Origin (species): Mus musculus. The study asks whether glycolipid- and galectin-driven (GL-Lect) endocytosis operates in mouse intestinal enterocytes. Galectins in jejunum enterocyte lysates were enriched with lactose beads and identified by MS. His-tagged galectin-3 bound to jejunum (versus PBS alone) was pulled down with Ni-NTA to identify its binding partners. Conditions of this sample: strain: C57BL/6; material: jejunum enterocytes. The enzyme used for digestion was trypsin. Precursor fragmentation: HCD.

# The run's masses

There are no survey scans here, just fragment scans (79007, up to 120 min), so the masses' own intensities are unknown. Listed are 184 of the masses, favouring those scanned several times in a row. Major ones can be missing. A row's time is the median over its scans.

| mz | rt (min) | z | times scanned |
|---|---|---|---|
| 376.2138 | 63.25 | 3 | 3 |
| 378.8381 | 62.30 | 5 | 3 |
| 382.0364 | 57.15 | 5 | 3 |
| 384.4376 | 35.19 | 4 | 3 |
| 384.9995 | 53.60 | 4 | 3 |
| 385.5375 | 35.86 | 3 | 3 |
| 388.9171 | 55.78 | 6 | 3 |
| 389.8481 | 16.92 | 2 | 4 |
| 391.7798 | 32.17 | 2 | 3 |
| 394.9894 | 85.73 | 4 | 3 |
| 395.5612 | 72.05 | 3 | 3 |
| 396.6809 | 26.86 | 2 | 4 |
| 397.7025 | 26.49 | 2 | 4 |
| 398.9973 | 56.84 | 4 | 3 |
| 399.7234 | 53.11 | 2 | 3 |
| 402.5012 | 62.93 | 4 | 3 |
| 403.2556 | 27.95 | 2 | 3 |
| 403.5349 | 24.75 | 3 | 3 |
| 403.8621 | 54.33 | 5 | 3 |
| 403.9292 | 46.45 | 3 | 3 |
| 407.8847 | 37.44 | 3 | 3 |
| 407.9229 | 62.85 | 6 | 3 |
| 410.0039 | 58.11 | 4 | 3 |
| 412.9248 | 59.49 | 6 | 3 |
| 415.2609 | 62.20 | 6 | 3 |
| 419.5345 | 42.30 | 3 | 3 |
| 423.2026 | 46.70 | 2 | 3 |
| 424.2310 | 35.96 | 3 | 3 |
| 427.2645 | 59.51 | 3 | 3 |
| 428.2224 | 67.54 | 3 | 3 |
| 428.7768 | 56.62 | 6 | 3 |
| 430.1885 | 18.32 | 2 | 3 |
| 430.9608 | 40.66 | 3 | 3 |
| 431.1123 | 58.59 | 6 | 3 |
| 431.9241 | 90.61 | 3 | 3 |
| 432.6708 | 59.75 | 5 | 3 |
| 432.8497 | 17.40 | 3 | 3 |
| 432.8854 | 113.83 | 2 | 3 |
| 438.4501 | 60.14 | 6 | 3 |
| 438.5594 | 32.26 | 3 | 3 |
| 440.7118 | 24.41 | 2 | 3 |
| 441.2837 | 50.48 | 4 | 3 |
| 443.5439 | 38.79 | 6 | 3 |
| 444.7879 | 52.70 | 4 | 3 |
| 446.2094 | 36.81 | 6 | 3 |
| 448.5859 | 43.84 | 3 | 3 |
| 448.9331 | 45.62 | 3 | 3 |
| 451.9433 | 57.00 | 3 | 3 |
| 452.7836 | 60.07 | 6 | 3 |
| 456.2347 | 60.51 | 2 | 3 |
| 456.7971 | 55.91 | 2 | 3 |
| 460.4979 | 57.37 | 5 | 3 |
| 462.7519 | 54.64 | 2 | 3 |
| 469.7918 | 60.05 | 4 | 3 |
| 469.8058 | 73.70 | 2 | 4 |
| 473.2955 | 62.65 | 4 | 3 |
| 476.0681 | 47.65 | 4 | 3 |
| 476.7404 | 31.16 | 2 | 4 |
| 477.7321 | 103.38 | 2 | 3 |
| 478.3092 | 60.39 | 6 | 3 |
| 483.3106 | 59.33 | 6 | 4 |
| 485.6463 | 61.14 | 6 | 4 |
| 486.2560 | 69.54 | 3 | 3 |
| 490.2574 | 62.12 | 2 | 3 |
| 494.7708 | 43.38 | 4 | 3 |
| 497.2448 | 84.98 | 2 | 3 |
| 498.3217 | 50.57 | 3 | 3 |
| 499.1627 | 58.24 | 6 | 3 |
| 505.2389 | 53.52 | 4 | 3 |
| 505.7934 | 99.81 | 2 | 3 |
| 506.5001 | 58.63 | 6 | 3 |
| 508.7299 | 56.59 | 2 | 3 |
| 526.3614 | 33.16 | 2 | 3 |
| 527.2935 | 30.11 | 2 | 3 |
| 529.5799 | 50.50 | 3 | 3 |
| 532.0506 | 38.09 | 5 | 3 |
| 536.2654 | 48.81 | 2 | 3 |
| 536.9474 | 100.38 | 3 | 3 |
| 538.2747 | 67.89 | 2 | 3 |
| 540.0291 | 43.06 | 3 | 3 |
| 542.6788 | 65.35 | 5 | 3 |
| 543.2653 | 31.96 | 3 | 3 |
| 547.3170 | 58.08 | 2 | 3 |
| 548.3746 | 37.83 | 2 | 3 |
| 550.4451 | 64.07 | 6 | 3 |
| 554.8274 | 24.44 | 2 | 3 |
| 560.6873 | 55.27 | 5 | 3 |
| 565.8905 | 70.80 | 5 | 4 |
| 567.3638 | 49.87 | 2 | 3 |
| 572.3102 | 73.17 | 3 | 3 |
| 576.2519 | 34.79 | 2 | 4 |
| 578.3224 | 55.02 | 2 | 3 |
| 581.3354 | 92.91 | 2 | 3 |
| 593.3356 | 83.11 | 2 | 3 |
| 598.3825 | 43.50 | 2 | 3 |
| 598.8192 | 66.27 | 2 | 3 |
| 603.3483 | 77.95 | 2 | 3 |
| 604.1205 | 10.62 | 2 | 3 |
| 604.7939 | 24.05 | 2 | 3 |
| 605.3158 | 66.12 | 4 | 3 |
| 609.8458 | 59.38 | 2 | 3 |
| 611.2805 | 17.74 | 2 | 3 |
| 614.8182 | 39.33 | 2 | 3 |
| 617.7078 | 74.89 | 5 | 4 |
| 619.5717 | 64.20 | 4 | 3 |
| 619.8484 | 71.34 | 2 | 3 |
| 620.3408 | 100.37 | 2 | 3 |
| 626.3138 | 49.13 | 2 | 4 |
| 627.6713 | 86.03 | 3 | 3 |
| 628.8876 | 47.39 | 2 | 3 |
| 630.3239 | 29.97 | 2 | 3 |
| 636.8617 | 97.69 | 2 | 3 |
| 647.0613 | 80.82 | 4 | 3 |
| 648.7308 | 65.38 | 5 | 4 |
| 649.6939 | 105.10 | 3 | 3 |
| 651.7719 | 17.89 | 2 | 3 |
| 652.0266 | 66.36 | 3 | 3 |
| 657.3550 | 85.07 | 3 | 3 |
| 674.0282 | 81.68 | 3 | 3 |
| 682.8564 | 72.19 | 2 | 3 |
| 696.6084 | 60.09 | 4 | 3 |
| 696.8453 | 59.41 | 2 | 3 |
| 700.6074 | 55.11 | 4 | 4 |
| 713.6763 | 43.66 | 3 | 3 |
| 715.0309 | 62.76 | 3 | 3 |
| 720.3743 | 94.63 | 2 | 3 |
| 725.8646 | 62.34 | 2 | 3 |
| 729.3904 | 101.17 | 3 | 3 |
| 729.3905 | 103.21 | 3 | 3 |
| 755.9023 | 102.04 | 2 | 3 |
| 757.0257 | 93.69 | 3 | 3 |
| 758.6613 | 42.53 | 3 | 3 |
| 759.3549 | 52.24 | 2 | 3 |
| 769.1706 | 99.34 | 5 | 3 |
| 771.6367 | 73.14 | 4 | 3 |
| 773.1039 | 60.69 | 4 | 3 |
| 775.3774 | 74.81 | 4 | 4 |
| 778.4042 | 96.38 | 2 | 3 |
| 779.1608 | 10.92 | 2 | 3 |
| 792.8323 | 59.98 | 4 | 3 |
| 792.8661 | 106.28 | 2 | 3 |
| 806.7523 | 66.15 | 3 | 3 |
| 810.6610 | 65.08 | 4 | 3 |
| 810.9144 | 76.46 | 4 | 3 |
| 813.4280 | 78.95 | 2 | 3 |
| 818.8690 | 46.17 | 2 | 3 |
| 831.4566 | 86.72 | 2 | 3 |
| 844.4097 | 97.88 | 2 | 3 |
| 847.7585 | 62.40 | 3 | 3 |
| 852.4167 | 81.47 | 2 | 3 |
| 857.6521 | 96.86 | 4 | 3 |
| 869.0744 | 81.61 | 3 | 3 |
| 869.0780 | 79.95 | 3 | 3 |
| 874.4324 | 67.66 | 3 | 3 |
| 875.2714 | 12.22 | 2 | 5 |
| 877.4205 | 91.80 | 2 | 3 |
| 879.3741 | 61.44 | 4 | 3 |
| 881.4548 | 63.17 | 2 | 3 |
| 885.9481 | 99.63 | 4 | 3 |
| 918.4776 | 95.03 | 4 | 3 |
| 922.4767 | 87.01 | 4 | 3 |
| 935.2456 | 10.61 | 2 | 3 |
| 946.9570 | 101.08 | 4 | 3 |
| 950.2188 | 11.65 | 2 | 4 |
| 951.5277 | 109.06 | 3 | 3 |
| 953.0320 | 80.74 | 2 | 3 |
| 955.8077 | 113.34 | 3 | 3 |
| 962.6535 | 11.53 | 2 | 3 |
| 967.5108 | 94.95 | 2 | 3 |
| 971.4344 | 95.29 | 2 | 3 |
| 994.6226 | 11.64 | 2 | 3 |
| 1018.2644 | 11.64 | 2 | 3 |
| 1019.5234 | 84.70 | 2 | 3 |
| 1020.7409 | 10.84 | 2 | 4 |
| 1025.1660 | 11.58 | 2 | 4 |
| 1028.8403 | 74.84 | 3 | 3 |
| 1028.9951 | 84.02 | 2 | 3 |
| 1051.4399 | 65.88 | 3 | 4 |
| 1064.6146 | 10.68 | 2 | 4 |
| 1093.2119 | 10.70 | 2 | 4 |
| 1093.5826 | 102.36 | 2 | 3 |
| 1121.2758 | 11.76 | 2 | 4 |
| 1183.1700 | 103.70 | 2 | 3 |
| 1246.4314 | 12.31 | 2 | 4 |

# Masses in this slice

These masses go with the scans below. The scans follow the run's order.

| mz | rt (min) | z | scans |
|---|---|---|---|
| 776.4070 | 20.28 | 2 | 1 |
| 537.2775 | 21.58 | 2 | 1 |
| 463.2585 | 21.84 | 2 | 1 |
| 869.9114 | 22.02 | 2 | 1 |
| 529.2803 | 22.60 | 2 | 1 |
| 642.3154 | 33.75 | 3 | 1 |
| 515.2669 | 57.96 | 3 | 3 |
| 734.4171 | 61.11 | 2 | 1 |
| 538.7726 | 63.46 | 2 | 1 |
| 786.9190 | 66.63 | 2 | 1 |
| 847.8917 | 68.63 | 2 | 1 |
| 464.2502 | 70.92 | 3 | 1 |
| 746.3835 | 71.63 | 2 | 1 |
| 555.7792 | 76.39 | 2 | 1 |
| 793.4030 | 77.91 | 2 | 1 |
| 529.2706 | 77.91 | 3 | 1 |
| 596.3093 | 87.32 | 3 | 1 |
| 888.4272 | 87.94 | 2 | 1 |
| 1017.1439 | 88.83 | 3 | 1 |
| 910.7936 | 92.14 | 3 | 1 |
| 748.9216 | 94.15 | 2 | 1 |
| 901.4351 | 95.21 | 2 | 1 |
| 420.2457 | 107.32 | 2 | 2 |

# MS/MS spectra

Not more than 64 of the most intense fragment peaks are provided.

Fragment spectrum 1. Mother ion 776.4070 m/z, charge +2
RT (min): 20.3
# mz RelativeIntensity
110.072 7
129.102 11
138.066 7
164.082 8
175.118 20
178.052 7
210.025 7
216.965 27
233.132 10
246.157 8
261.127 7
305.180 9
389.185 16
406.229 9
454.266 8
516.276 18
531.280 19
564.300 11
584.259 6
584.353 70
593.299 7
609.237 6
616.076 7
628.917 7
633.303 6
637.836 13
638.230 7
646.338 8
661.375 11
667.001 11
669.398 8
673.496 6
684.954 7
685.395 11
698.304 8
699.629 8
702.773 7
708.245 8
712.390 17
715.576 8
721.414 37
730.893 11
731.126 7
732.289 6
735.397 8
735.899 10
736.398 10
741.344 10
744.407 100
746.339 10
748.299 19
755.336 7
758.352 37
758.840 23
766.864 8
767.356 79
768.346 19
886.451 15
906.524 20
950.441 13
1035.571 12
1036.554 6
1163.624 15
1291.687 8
Proposed peptides:
1. M[+15.9949]LQQEGKHPAQLR - 99%
Assignments:
175.118 → y(1)
584.353 → y(5)
721.414 → y(6)
906.524 → y(8)
1035.571 → y(9)
1163.624 → y(10)
1291.687 → y(11)
646.338 → y(11)++
261.127 → b(2)
389.185 → b(3)
637.836 → y(11)-NH3++
950.441 → b(8)-H2O
233.132 → a(2)
744.407 → p-CH4SO++
110.072 → imm(H)

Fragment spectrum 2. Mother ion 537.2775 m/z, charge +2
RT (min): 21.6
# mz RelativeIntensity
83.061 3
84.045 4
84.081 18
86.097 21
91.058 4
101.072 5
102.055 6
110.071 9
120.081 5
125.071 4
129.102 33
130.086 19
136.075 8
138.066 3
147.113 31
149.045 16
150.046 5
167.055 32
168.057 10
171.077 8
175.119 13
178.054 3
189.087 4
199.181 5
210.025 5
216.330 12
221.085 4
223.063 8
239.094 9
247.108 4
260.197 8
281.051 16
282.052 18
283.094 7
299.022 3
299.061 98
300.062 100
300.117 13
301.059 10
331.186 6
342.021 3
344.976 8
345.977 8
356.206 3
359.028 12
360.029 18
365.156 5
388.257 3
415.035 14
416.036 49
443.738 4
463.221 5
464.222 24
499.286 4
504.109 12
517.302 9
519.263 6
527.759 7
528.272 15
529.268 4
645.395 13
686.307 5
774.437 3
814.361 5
Proposed peptides:
1. [+42.0106]-QEEKEQIK - 90%
Assignments:
147.113 → y(1)
260.197 → y(2)
388.257 → y(3)
517.302 → y(4)
645.395 → y(5)
774.437 → y(6)
171.077 → b(1)
300.117 → b(2)
686.307 → b(5)
814.361 → b(6)
464.222 → b(7)++
129.102 → y(1)-H2O
130.086 → y(1)-NH3
499.286 → y(4)-H2O
443.738 → y(7)-NH3++
283.094 → b(2)-NH3
528.272 → p-H2O++
84.045 → imm(E-H2O)
84.081 → imm(K-NH3)
86.097 → imm(L/I)
101.072 → imm(Q)
102.055 → imm(E)

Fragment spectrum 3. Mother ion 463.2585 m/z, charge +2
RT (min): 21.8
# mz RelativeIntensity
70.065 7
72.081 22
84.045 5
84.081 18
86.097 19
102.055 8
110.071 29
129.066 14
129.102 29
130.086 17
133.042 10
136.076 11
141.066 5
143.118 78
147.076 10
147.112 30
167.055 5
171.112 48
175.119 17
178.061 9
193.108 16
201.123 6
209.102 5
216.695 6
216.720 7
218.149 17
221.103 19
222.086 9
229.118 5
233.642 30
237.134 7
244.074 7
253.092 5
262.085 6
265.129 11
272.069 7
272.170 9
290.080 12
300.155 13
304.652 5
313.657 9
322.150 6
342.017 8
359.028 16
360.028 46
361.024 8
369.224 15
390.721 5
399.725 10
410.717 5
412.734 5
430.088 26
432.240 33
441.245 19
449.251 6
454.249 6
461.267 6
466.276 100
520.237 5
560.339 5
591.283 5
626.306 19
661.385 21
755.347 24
Proposed peptides:
1. [+26.0157]-THTVGSVAK - 85%
2. something else - 15%
Assignments:
147.112 → y(1)
218.149 → y(2)
461.267 → y(5)
560.339 → y(6)
661.385 → y(7)
399.725 → y(8)++
265.129 → b(2)
129.102 → y(1)-H2O
130.086 → y(1)-NH3
201.123 → y(2)-NH3
390.721 → y(8)-H2O++
591.283 → b(6)-H2O
237.134 → a(2)
454.249 → p-H2O++
72.081 → imm(V)
84.081 → imm(K-NH3)
110.071 → imm(H)

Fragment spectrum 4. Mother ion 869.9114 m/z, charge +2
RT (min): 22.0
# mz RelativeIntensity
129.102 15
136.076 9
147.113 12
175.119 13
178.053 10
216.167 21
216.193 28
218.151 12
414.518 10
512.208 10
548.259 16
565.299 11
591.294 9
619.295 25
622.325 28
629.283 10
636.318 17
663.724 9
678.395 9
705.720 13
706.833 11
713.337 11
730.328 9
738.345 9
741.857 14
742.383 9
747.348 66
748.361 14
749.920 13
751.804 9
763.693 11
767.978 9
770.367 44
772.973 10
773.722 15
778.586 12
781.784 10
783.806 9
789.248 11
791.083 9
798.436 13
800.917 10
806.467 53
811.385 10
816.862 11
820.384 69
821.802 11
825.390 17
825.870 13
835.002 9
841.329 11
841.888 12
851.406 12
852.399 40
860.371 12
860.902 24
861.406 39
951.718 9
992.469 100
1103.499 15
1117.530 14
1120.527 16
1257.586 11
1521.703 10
Proposed peptides:
1. AQGPQHQPGSEGPSYAK - 99%
Assignments:
147.113 → y(1)
218.151 → y(2)
565.299 → y(5)
622.325 → y(6)
992.469 → y(10)
1120.527 → y(11)
1257.586 → y(12)
741.857 → y(14)++
770.367 → y(15)++
619.295 → b(6)
747.348 → b(7)
129.102 → y(1)-H2O
820.384 → y(8)-H2O
1103.499 → y(11)-NH3
1521.703 → y(15)-H2O
825.390 → y(16)-H2O++
825.870 → y(16)-NH3++
730.328 → b(7)-NH3
860.902 → p-H2O++
861.406 → p-NH3++
136.076 → imm(Y)

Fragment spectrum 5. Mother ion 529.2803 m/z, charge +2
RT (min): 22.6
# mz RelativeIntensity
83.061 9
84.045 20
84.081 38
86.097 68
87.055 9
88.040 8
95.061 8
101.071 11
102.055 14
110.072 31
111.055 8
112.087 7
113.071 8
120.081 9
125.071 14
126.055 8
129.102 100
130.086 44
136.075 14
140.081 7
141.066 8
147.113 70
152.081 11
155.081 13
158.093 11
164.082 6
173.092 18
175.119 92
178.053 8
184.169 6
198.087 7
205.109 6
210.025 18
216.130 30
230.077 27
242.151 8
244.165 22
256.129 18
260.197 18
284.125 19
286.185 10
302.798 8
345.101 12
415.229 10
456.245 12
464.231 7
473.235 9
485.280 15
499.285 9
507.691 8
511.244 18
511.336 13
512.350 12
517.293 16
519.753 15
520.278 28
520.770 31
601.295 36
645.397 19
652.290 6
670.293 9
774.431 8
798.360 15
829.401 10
Relative to scan 2, this peptide measures about 15.99 Da lighter. Recurring here: scan 2's y(1), y(2), y(4), y(5) and y(6). Moved by the same mass: scan 2's b(1) to 155.081, b(2) to 284.125, b(6) to 798.360.
Proposed peptides:
1. [+26.0157]-QEEKEQIK - 90%
Assignments:
147.113 → y(1)
260.197 → y(2)
517.293 → y(4)
645.397 → y(5)
774.431 → y(6)
155.081 → b(1)
284.125 → b(2)
670.293 → b(5)
798.360 → b(6)
129.102 → y(1)-H2O
130.086 → y(1)-NH3
499.285 → y(4)-H2O
652.290 → b(5)-H2O
256.129 → a(2)
520.278 → p-H2O++
520.770 → p-NH3++
84.045 → imm(E-H2O)
84.081 → imm(K-NH3)
86.097 → imm(L/I)
101.071 → imm(Q)
102.055 → imm(E)

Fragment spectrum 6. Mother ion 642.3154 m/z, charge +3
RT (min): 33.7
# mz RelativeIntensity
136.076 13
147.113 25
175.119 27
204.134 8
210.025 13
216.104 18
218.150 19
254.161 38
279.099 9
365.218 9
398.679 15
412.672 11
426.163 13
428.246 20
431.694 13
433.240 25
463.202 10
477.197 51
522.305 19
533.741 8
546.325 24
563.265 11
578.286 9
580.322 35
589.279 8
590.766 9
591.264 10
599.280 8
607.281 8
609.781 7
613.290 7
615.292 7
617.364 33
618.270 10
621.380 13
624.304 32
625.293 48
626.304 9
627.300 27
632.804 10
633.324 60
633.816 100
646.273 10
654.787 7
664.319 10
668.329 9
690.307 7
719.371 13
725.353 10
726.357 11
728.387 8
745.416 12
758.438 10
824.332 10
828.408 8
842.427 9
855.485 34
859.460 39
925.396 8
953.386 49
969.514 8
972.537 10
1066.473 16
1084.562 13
Proposed peptides:
1. RPHGDTC[+57.0215]EINQALGSAAK - 99%
Assignments:
147.113 → y(1)
218.150 → y(2)
433.240 → y(5)
546.325 → y(6)
617.364 → y(7)
745.416 → y(8)
859.460 → y(9)
972.537 → y(10)
254.161 → b(2)
563.265 → b(5)
664.319 → b(6)
824.332 → b(7)
412.672 → b(7)++
953.386 → b(8)
477.197 → b(8)++
1066.473 → b(9)
533.741 → b(9)++
590.766 → b(10)++
654.787 → b(11)++
690.307 → b(12)++
728.387 → y(8)-NH3
842.427 → y(9)-NH3
1084.562 → y(11)-NH3
646.273 → b(11)-NH3++
925.396 → a(8)
591.264 → b(10)++ M+1

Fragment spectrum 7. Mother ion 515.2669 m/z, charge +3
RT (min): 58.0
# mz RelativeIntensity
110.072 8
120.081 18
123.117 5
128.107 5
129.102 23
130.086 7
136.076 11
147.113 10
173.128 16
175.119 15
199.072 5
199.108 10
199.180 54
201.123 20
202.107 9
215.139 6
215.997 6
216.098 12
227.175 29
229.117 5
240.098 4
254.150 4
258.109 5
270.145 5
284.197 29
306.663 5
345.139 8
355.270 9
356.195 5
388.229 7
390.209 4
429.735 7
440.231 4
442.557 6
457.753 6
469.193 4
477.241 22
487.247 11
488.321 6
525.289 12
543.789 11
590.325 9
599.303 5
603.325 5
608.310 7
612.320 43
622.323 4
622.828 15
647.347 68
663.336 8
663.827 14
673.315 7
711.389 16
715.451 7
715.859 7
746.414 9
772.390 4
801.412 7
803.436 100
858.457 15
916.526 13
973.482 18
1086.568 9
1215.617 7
Proposed peptides:
1. LSQELDFVSHNVR - 99%
Assignments:
175.119 → y(1)
388.229 → y(3)
525.289 → y(4)
612.320 → y(5)
306.663 → y(5)++
711.389 → y(6)
356.195 → y(6)++
858.457 → y(7)
429.735 → y(7)++
973.482 → y(8)
487.247 → y(8)++
1086.568 → y(9)
543.789 → y(9)++
1215.617 → y(10)
608.310 → y(10)++
715.859 → y(12)++
201.123 → b(2)
599.303 → y(10)-H2O++
663.336 → y(11)-H2O++
663.827 → y(11)-NH3++
173.128 → a(2)
345.139 → internal SQE
110.072 → imm(H)
120.081 → imm(F)

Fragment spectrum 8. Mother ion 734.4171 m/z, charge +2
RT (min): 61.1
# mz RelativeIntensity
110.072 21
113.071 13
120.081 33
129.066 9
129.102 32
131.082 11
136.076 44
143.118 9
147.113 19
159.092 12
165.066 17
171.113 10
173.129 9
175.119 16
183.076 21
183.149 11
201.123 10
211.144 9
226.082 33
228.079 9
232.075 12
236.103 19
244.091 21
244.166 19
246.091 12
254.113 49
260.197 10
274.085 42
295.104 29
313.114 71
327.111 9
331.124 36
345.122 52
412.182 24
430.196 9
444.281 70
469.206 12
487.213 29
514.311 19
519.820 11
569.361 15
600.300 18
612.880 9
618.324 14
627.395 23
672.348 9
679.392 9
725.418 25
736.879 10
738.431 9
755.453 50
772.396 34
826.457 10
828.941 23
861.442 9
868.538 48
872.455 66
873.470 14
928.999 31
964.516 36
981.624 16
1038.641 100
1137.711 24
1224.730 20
Proposed peptides:
1. [+42.0106]-NSSVGLIQLNRPK - 85%
2. something else - 15%
Assignments:
147.113 → y(1)
244.166 → y(2)
514.311 → y(4)
627.395 → y(5)
755.453 → y(6)
868.538 → y(7)
981.624 → y(8)
1038.641 → y(9)
519.820 → y(9)++
1137.711 → y(10)
569.361 → y(10)++
1224.730 → y(11)
612.880 → y(11)++
244.091 → b(2)
331.124 → b(3)
430.196 → b(4)
487.213 → b(5)
600.300 → b(6)
129.102 → y(1)-H2O
738.431 → y(6)-NH3
226.082 → b(2)-H2O
313.114 → b(3)-H2O
412.182 → b(4)-H2O
469.206 → b(5)-H2O
129.066 → a(1)
725.418 → p-H2O++
143.118 → internal GL-CO
171.113 → internal GL

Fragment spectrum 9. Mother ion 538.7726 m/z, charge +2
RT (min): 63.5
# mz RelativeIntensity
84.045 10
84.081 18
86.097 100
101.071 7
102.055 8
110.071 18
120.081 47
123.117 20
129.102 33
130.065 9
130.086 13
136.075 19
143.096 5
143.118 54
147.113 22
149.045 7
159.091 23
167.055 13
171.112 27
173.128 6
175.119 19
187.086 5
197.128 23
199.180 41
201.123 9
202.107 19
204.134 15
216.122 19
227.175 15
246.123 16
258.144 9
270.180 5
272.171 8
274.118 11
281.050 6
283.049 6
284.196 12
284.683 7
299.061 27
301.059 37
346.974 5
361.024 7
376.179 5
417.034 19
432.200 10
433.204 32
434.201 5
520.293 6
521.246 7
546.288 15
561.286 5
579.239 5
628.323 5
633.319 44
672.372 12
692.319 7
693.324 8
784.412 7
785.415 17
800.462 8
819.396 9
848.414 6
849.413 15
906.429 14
Proposed peptides:
1. GLSWSIGGDGK - 99%
Assignments:
147.113 → y(1)
204.134 → y(2)
376.179 → y(4)
433.204 → y(5)
546.288 → y(6)
633.319 → y(7)
819.396 → y(8)
906.429 → y(9)
171.112 → b(2)
258.144 → b(3)
129.102 → y(1)-H2O
130.086 → y(1)-NH3
143.118 → a(2)
84.081 → imm(K-NH3)
86.097 → imm(L/I)
159.091 → imm(W)

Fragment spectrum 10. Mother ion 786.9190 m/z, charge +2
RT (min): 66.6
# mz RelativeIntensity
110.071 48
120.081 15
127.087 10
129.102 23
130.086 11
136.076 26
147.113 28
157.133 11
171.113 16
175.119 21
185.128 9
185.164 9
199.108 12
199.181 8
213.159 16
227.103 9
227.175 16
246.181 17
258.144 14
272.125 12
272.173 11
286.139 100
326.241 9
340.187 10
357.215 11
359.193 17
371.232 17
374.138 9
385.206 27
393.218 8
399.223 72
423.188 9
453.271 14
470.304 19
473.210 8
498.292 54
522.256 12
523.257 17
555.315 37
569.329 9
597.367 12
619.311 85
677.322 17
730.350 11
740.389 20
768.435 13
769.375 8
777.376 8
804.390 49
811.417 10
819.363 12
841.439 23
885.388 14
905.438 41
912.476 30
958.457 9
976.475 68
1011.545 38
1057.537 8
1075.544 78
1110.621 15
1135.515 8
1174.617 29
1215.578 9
Proposed peptides:
1. GDILVVATGQPEM[+15.9949]VK - 98%
Assignments:
147.113 → y(1)
246.181 → y(2)
393.218 → y(3)
522.256 → y(4)
619.311 → y(5)
804.390 → y(7)
905.438 → y(8)
976.475 → y(9)
1075.544 → y(10)
1174.617 → y(11)
286.139 → b(3)
399.223 → b(4)
498.292 → b(5)
129.102 → y(1)-H2O
130.086 → y(1)-NH3
555.315 → y(5)-CH4SO
730.350 → y(6)-NH3
740.389 → y(7)-CH4SO
841.439 → y(8)-CH4SO
912.476 → y(9)-CH4SO
958.457 → y(9)-H2O
1011.545 → y(10)-CH4SO
1057.537 → y(10)-H2O
1110.621 → y(11)-CH4SO
258.144 → a(3)
171.113 → internal VA
185.164 → internal LV-CO
199.108 → internal PE-CO
199.181 → internal IL-CO
213.159 → internal LV
227.103 → internal PE
227.175 → internal IL
326.241 → internal ILV
374.138 → internal PEM[+15.9949]

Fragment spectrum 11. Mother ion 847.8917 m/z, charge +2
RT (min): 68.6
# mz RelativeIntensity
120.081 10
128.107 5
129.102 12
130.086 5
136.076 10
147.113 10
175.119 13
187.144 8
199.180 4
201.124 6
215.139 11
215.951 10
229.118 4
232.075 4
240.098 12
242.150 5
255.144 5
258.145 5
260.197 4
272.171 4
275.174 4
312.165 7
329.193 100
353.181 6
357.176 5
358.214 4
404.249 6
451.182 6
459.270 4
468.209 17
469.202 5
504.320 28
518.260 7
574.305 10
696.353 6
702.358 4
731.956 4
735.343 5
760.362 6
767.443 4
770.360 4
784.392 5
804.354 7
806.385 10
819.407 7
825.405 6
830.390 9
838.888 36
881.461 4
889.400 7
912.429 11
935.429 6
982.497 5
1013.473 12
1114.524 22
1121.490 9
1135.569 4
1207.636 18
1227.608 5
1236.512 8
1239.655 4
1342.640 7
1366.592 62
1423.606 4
Proposed peptides:
1. [+42.0106]-IFRDGEEAGAYDGPR - 70%
2. something else - 30%
Assignments:
175.119 → y(1)
272.171 → y(2)
329.193 → y(3)
735.343 → y(7)
806.385 → y(8)
935.429 → y(9)
468.209 → y(9)++
1121.490 → y(11)
1236.512 → y(12)
459.270 → b(3)
574.305 → b(4)
760.362 → b(6)
889.400 → b(7)
1366.592 → b(12)
1423.606 → b(13)
255.144 → y(2)-NH3
312.165 → y(3)-NH3
128.107 → a(1)
275.174 → a(2)
838.888 → p-H2O++
120.081 → imm(F)
136.076 → imm(Y)

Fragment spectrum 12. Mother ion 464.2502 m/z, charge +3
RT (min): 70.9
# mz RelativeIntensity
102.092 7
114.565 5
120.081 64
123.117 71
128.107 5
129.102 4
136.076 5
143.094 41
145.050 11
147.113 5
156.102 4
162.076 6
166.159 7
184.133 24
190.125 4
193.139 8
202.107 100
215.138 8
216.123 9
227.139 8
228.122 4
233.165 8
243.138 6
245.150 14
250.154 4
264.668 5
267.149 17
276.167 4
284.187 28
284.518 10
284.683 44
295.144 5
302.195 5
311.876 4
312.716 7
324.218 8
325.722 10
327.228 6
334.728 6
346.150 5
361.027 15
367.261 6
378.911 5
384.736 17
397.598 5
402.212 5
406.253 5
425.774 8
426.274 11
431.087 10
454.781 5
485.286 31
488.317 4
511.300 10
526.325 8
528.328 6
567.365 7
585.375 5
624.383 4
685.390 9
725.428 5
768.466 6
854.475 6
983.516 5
Proposed peptides:
1. FFLEETLVQHK - 99%
Assignments:
147.113 → y(1)
511.300 → y(4)
624.383 → y(5)
725.428 → y(6)
854.475 → y(7)
983.516 → y(8)
295.144 → b(2)
129.102 → y(1)-H2O
267.149 → a(2)
120.081 → imm(F)

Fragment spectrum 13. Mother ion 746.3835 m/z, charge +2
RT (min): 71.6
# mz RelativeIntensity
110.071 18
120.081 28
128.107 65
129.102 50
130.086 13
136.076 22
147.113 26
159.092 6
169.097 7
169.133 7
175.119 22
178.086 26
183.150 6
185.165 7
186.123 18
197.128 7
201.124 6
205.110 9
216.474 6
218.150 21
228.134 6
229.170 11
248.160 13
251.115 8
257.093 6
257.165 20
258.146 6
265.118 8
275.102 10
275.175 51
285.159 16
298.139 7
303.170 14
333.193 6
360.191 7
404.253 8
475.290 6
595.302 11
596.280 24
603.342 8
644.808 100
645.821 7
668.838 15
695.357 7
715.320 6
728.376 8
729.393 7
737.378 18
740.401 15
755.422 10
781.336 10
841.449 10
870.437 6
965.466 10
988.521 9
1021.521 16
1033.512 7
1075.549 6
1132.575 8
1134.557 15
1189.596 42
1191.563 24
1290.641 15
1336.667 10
Proposed peptides:
1. [+42.0106]-LFGGSFTHQASVAK - 85%
2. something else - 15%
Assignments:
147.113 → y(1)
218.150 → y(2)
404.253 → y(4)
475.290 → y(5)
603.342 → y(6)
740.401 → y(7)
841.449 → y(8)
988.521 → y(9)
1075.549 → y(10)
1132.575 → y(11)
1189.596 → y(12)
595.302 → y(12)++
1336.667 → y(13)
668.838 → y(13)++
303.170 → b(2)
360.191 → b(3)
129.102 → y(1)-H2O
130.086 → y(1)-NH3
201.124 → y(2)-NH3
285.159 → b(2)-H2O
128.107 → a(1)
275.175 → a(2)
737.378 → p-H2O++
258.146 → internal ASV
110.071 → imm(H)
120.081 → imm(F)

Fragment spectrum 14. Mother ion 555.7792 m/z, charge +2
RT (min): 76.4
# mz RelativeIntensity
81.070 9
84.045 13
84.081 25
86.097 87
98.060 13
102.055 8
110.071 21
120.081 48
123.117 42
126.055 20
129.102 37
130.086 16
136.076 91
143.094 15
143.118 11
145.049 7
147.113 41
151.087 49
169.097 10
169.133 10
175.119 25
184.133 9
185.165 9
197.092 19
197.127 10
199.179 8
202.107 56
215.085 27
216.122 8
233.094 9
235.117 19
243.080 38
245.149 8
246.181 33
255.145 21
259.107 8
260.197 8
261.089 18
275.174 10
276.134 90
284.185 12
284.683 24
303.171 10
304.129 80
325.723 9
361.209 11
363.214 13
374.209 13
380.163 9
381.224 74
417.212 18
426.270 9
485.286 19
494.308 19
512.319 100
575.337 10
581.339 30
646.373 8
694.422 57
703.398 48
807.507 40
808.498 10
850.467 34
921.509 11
Proposed peptides:
1. [+42.0106]-M[+15.9949]AFGATLDVK - 90%
Assignments:
147.113 → y(1)
246.181 → y(2)
361.209 → y(3)
575.337 → y(5)
646.373 → y(6)
703.398 → y(7)
850.467 → y(8)
921.509 → y(9)
261.089 → b(2)
129.102 → y(1)-H2O
130.086 → y(1)-NH3
197.092 → b(2)-CH4SO
243.080 → b(2)-H2O
233.094 → a(2)
380.163 → a(3)
276.134 → internal AFG
84.081 → imm(K-NH3)
86.097 → imm(L/I)
120.081 → imm(F)

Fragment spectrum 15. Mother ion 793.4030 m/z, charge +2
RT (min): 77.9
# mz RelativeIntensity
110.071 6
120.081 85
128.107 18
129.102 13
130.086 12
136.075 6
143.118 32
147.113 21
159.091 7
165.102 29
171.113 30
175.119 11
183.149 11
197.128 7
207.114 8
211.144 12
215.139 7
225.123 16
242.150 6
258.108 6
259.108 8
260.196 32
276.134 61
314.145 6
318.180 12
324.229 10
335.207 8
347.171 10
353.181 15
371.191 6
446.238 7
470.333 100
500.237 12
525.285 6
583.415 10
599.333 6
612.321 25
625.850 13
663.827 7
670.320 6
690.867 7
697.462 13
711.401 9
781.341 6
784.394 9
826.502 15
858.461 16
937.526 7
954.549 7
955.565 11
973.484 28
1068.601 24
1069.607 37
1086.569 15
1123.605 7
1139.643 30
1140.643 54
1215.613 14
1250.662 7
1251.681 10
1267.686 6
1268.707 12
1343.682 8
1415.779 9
Compared with scan 7, the neutral mass is about 42.01 Da heavier. Shared peaks include that scan's y(1), y(4), y(5), y(6), y(7), y(8), y(9) and y(10).
Proposed peptides:
1. [+42.0106]-LSQELDFVSHNVR - 85%
2. something else - 15%
Assignments:
175.119 → y(1)
525.285 → y(4)
612.321 → y(5)
711.401 → y(6)
858.461 → y(7)
973.484 → y(8)
1086.569 → y(9)
1215.613 → y(10)
1343.682 → y(11)
371.191 → b(3)
500.237 → b(4)
663.827 → y(11)-NH3++
225.123 → b(2)-H2O
353.181 → b(3)-H2O
128.107 → a(1)
215.139 → a(2)
784.394 → p-H2O++
110.071 → imm(H)
120.081 → imm(F)

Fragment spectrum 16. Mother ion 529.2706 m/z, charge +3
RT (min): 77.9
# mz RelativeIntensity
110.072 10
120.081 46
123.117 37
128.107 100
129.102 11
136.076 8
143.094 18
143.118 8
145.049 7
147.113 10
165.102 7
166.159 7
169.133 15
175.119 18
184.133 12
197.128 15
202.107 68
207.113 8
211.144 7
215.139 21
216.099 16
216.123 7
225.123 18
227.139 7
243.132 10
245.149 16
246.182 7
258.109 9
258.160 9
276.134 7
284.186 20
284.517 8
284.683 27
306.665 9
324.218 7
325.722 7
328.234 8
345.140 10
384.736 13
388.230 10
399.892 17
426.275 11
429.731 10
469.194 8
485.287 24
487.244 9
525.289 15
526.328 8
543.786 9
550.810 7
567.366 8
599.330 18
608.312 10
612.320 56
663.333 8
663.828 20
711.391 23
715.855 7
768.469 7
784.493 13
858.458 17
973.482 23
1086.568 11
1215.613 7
Same neutral mass as scan 15, in a different charge state and at about the same time. Shared peaks include scan 15's y(1), y(4), y(5), y(6), y(7), y(8), y(9) and y(10).
Proposed peptides:
1. [+42.0106]-LSQELDFVSHNVR - 85%
2. something else - 15%
Assignments:
175.119 → y(1)
388.230 → y(3)
525.289 → y(4)
612.320 → y(5)
306.665 → y(5)++
711.391 → y(6)
858.458 → y(7)
429.731 → y(7)++
973.482 → y(8)
487.244 → y(8)++
1086.568 → y(9)
543.786 → y(9)++
1215.613 → y(10)
608.312 → y(10)++
715.855 → y(12)++
243.132 → b(2)
663.333 → y(11)-H2O++
663.828 → y(11)-NH3++
225.123 → b(2)-H2O
128.107 → a(1)
215.139 → a(2)
216.099 → internal SQ
258.109 → internal QE
345.140 → internal SQE
110.072 → imm(H)
120.081 → imm(F)

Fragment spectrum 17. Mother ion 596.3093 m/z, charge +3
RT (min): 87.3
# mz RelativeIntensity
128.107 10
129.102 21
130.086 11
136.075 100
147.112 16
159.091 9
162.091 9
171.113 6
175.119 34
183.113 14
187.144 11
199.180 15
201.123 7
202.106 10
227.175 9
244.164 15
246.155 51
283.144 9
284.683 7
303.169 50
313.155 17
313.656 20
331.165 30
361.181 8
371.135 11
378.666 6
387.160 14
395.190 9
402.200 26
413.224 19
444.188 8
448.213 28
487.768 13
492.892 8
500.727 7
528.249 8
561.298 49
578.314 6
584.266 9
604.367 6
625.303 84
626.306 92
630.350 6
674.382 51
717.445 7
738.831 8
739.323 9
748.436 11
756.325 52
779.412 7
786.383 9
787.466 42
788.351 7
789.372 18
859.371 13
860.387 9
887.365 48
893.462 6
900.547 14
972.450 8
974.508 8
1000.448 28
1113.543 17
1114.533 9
Proposed peptides:
1. RDDPSGQMLLLLSDAR - 99%
Assignments:
175.119 → y(1)
246.155 → y(2)
361.181 → y(3)
448.213 → y(4)
561.298 → y(5)
674.382 → y(6)
787.466 → y(7)
900.547 → y(8)
387.160 → b(3)
756.325 → b(7)
378.666 → b(7)++
887.365 → b(8)
444.188 → b(8)++
1000.448 → b(9)
500.727 → b(9)++
1113.543 → b(10)
859.371 → a(8)
972.450 → a(9)

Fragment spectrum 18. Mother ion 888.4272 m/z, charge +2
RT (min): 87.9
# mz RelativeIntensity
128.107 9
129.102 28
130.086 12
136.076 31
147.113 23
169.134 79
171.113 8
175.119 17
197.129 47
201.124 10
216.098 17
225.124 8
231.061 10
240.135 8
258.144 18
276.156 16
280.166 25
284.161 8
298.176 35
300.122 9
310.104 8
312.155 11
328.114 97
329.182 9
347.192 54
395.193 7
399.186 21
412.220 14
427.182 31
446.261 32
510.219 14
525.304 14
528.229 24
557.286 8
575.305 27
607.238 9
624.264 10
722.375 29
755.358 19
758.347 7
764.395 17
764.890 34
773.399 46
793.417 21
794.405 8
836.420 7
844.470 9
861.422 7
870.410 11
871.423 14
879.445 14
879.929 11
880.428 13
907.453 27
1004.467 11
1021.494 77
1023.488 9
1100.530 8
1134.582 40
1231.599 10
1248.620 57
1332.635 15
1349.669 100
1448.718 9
Proposed peptides:
1. DDPVTNLNNAFEVAEK - 99%
Assignments:
147.113 → y(1)
276.156 → y(2)
347.192 → y(3)
446.261 → y(4)
575.305 → y(5)
722.375 → y(6)
793.417 → y(7)
907.453 → y(8)
1021.494 → y(9)
1134.582 → y(10)
1248.620 → y(11)
1349.669 → y(12)
773.399 → y(14)++
231.061 → b(2)
328.114 → b(3)
427.182 → b(4)
528.229 → b(5)
755.358 → b(7)
129.102 → y(1)-H2O
130.086 → y(1)-NH3
258.144 → y(2)-H2O
329.182 → y(3)-H2O
1004.467 → y(9)-NH3
1231.599 → y(11)-NH3
1332.635 → y(12)-NH3
764.395 → y(14)-H2O++
764.890 → y(14)-NH3++
310.104 → b(3)-H2O
510.219 → b(5)-H2O
624.264 → b(6)-H2O
300.122 → a(3)
399.186 → a(4)
169.134 → internal PV-CO
171.113 → internal VA
197.129 → internal PV
201.124 → internal VT
216.098 → internal TN
280.166 → internal PVT-H2O
298.176 → internal PVT
312.155 → internal DPV
412.220 → internal PVTN
525.304 → internal PVTNL

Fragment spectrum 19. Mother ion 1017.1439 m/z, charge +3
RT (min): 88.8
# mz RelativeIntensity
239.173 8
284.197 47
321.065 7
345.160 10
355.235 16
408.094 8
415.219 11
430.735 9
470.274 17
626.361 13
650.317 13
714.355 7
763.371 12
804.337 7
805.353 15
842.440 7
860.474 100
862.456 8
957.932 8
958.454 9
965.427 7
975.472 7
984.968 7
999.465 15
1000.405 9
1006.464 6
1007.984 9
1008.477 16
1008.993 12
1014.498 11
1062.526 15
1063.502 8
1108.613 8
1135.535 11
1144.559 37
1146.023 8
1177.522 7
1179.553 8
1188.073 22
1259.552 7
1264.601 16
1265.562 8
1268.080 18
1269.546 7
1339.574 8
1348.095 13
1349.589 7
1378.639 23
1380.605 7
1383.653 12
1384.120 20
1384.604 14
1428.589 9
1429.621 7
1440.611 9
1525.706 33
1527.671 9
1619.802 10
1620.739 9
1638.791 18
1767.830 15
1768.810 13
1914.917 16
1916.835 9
Proposed peptides:
1. AVLAC[+57.0215]C[+57.0215]SPYLFEIFNSDSDPHGVSHVK - 99%
Assignments:
470.274 → y(4)
626.361 → y(6)
860.474 → y(8)
430.735 → y(8)++
1062.526 → y(10)
1264.601 → y(12)
1378.639 → y(13)
1525.706 → y(14)
1638.791 → y(15)
1767.830 → y(16)
1914.917 → y(17)
1014.498 → y(18)++
1144.559 → y(20)++
1188.073 → y(21)++
1268.080 → y(22)++
1348.095 → y(23)++
284.197 → b(3)
355.235 → b(4)
1135.535 → b(10)
1179.553 → y(21)-NH3++
1259.552 → y(22)-NH3++
1339.574 → y(23)-NH3++
1768.810 → b(15)-NH3
345.160 → internal LAC[+57.0215]
650.317 → internal PYLFE

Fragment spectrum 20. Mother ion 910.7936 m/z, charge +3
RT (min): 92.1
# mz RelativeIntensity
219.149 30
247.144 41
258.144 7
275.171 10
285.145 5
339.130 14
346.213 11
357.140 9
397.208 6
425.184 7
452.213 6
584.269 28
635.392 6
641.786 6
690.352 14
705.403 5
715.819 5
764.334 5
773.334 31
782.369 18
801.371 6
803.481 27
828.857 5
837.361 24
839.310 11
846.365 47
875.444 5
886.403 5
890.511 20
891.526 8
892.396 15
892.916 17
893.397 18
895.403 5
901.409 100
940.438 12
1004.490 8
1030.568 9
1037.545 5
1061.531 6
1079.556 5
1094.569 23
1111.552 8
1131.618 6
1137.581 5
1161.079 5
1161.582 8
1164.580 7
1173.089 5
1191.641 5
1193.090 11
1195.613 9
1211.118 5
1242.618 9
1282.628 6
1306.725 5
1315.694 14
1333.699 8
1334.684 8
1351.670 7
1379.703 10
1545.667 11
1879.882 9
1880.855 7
Proposed peptides:
1. VFVYTLKPQDC[+57.0215]PSTGM[+15.9949]SPASLLFR - 99%
Assignments:
635.392 → y(5)
803.481 → y(7)
890.511 → y(8)
1037.545 → y(9)
1094.569 → y(10)
1195.613 → y(11)
1379.703 → y(13)
690.352 → y(13)++
1879.882 → y(17)
940.438 → y(17)++
1004.490 → y(18)++
1111.552 → y(20)++
1193.090 → y(21)++
1242.618 → y(22)++
247.144 → b(2)
346.213 → b(3)
1191.641 → b(10)
1351.670 → b(11)
1030.568 → y(10)-CH4SO
1131.618 → y(11)-CH4SO
1315.694 → y(13)-CH4SO
1079.556 → y(20)-CH4SO++
1161.079 → y(21)-CH4SO++
705.403 → b(6)-H2O
219.149 → a(2)
1161.582 → y(21)-CH4SO++ M+1

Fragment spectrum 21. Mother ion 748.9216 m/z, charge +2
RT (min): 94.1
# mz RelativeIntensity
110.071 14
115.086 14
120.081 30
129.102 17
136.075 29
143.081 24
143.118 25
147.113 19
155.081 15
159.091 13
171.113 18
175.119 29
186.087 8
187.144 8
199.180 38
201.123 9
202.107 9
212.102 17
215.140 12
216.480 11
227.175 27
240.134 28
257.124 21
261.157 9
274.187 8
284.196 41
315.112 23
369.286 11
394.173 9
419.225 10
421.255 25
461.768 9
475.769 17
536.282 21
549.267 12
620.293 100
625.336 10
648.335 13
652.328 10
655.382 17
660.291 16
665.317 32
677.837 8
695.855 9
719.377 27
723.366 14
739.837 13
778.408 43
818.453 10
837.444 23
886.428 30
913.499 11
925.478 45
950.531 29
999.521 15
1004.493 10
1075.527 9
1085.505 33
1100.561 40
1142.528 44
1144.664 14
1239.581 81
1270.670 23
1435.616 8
Proposed peptides:
1. LLGITLYAEQTFK - 99%
Assignments:
147.113 → y(1)
652.328 → y(5)
723.366 → y(6)
886.428 → y(7)
999.521 → y(8)
1100.561 → y(9)
1270.670 → y(11)
227.175 → b(2)
284.196 → b(3)
129.102 → y(1)-H2O
199.180 → a(2)
120.081 → imm(F)
136.075 → imm(Y)

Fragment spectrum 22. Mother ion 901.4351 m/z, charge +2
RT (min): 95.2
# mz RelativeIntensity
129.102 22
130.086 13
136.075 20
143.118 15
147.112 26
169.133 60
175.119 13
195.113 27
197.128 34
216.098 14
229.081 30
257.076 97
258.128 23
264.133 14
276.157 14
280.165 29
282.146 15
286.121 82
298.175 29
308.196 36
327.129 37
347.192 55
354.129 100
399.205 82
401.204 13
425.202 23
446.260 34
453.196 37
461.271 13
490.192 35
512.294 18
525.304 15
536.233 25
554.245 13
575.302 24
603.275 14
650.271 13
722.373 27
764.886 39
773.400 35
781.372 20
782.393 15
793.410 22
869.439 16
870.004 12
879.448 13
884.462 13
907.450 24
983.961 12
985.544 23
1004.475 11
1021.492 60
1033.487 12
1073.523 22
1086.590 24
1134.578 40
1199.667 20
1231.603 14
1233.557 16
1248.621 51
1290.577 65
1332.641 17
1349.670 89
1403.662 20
Against scan 18, this peptide measures about 26.02 Da heavier. Recurring here: that scan's y(6), y(7), y(8), y(9), y(10), y(11), y(12) and y(14)++. Moved by the same mass: scan 18's b(2) to 257.076, b(3) to 354.129, b(4) to 453.196, b(5) to 554.245, b(7) to 781.372.
Proposed peptides:
1. [+26.0157]-DDPVTNLNNAFEVAEK - 85%
2. something else - 15%
Assignments:
147.112 → y(1)
276.157 → y(2)
347.192 → y(3)
446.260 → y(4)
575.302 → y(5)
722.373 → y(6)
793.410 → y(7)
907.450 → y(8)
1021.492 → y(9)
1134.578 → y(10)
1248.621 → y(11)
1349.670 → y(12)
773.400 → y(14)++
257.076 → b(2)
354.129 → b(3)
453.196 → b(4)
554.245 → b(5)
781.372 → b(7)
129.102 → y(1)-H2O
130.086 → y(1)-NH3
1004.475 → y(9)-NH3
1231.603 → y(11)-NH3
1332.641 → y(12)-NH3
764.886 → y(14)-NH3++
536.233 → b(5)-H2O
650.271 → b(6)-H2O
229.081 → a(2)
425.202 → a(4)
169.133 → internal PV-CO
197.128 → internal PV
216.098 → internal TN
280.165 → internal PVT-H2O
298.175 → internal PVT
525.304 → internal PVTNL

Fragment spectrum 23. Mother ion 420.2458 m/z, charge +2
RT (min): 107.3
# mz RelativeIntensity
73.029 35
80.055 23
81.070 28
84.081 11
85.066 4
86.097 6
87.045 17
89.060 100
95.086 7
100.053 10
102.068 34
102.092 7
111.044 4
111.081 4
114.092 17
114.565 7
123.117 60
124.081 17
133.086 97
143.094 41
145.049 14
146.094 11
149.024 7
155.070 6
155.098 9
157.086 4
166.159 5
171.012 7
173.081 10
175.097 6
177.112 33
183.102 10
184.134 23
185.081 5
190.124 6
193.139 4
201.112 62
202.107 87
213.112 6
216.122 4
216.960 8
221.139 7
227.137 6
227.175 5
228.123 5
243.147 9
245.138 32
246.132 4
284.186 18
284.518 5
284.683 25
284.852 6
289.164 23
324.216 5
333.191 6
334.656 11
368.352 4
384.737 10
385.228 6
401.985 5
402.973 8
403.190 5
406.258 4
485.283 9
Proposed peptides: no confident match

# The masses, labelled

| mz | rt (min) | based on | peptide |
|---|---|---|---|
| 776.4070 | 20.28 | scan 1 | M[+15.9949]LQQEGKHPAQLR |
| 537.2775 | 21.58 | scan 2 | [+42.0106]-QEEKEQIK |
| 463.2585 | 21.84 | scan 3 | [+26.0157]-THTVGSVAK |
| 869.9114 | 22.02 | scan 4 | AQGPQHQPGSEGPSYAK |
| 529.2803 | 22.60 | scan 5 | [+26.0157]-QEEKEQIK |
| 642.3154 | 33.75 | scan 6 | RPHGDTC[+57.0215]EINQALGSAAK |
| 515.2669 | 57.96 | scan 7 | LSQELDFVSHNVR |
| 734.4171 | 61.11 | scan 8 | [+42.0106]-NSSVGLIQLNRPK |
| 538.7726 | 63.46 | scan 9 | GLSWSIGGDGK |
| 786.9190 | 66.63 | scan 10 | GDILVVATGQPEM[+15.9949]VK |
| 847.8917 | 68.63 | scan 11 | [+42.0106]-IFRDGEEAGAYDGPR (uncertain) |
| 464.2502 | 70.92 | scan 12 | FFLEETLVQHK |
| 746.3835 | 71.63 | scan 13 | [+42.0106]-LFGGSFTHQASVAK |
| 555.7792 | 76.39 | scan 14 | [+42.0106]-M[+15.9949]AFGATLDVK |
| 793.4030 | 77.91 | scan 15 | [+42.0106]-LSQELDFVSHNVR |
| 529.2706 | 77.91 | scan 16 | [+42.0106]-LSQELDFVSHNVR |
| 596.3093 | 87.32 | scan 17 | RDDPSGQMLLLLSDAR |
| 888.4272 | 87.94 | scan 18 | DDPVTNLNNAFEVAEK |
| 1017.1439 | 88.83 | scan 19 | AVLAC[+57.0215]C[+57.0215]SPYLFEIFNSDSDPHGVSHVK |
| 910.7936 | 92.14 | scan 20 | VFVYTLKPQDC[+57.0215]PSTGM[+15.9949]SPASLLFR |
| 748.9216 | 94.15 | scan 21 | LLGITLYAEQTFK |
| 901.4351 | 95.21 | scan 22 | [+26.0157]-DDPVTNLNNAFEVAEK |
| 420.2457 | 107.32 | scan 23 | not assigned |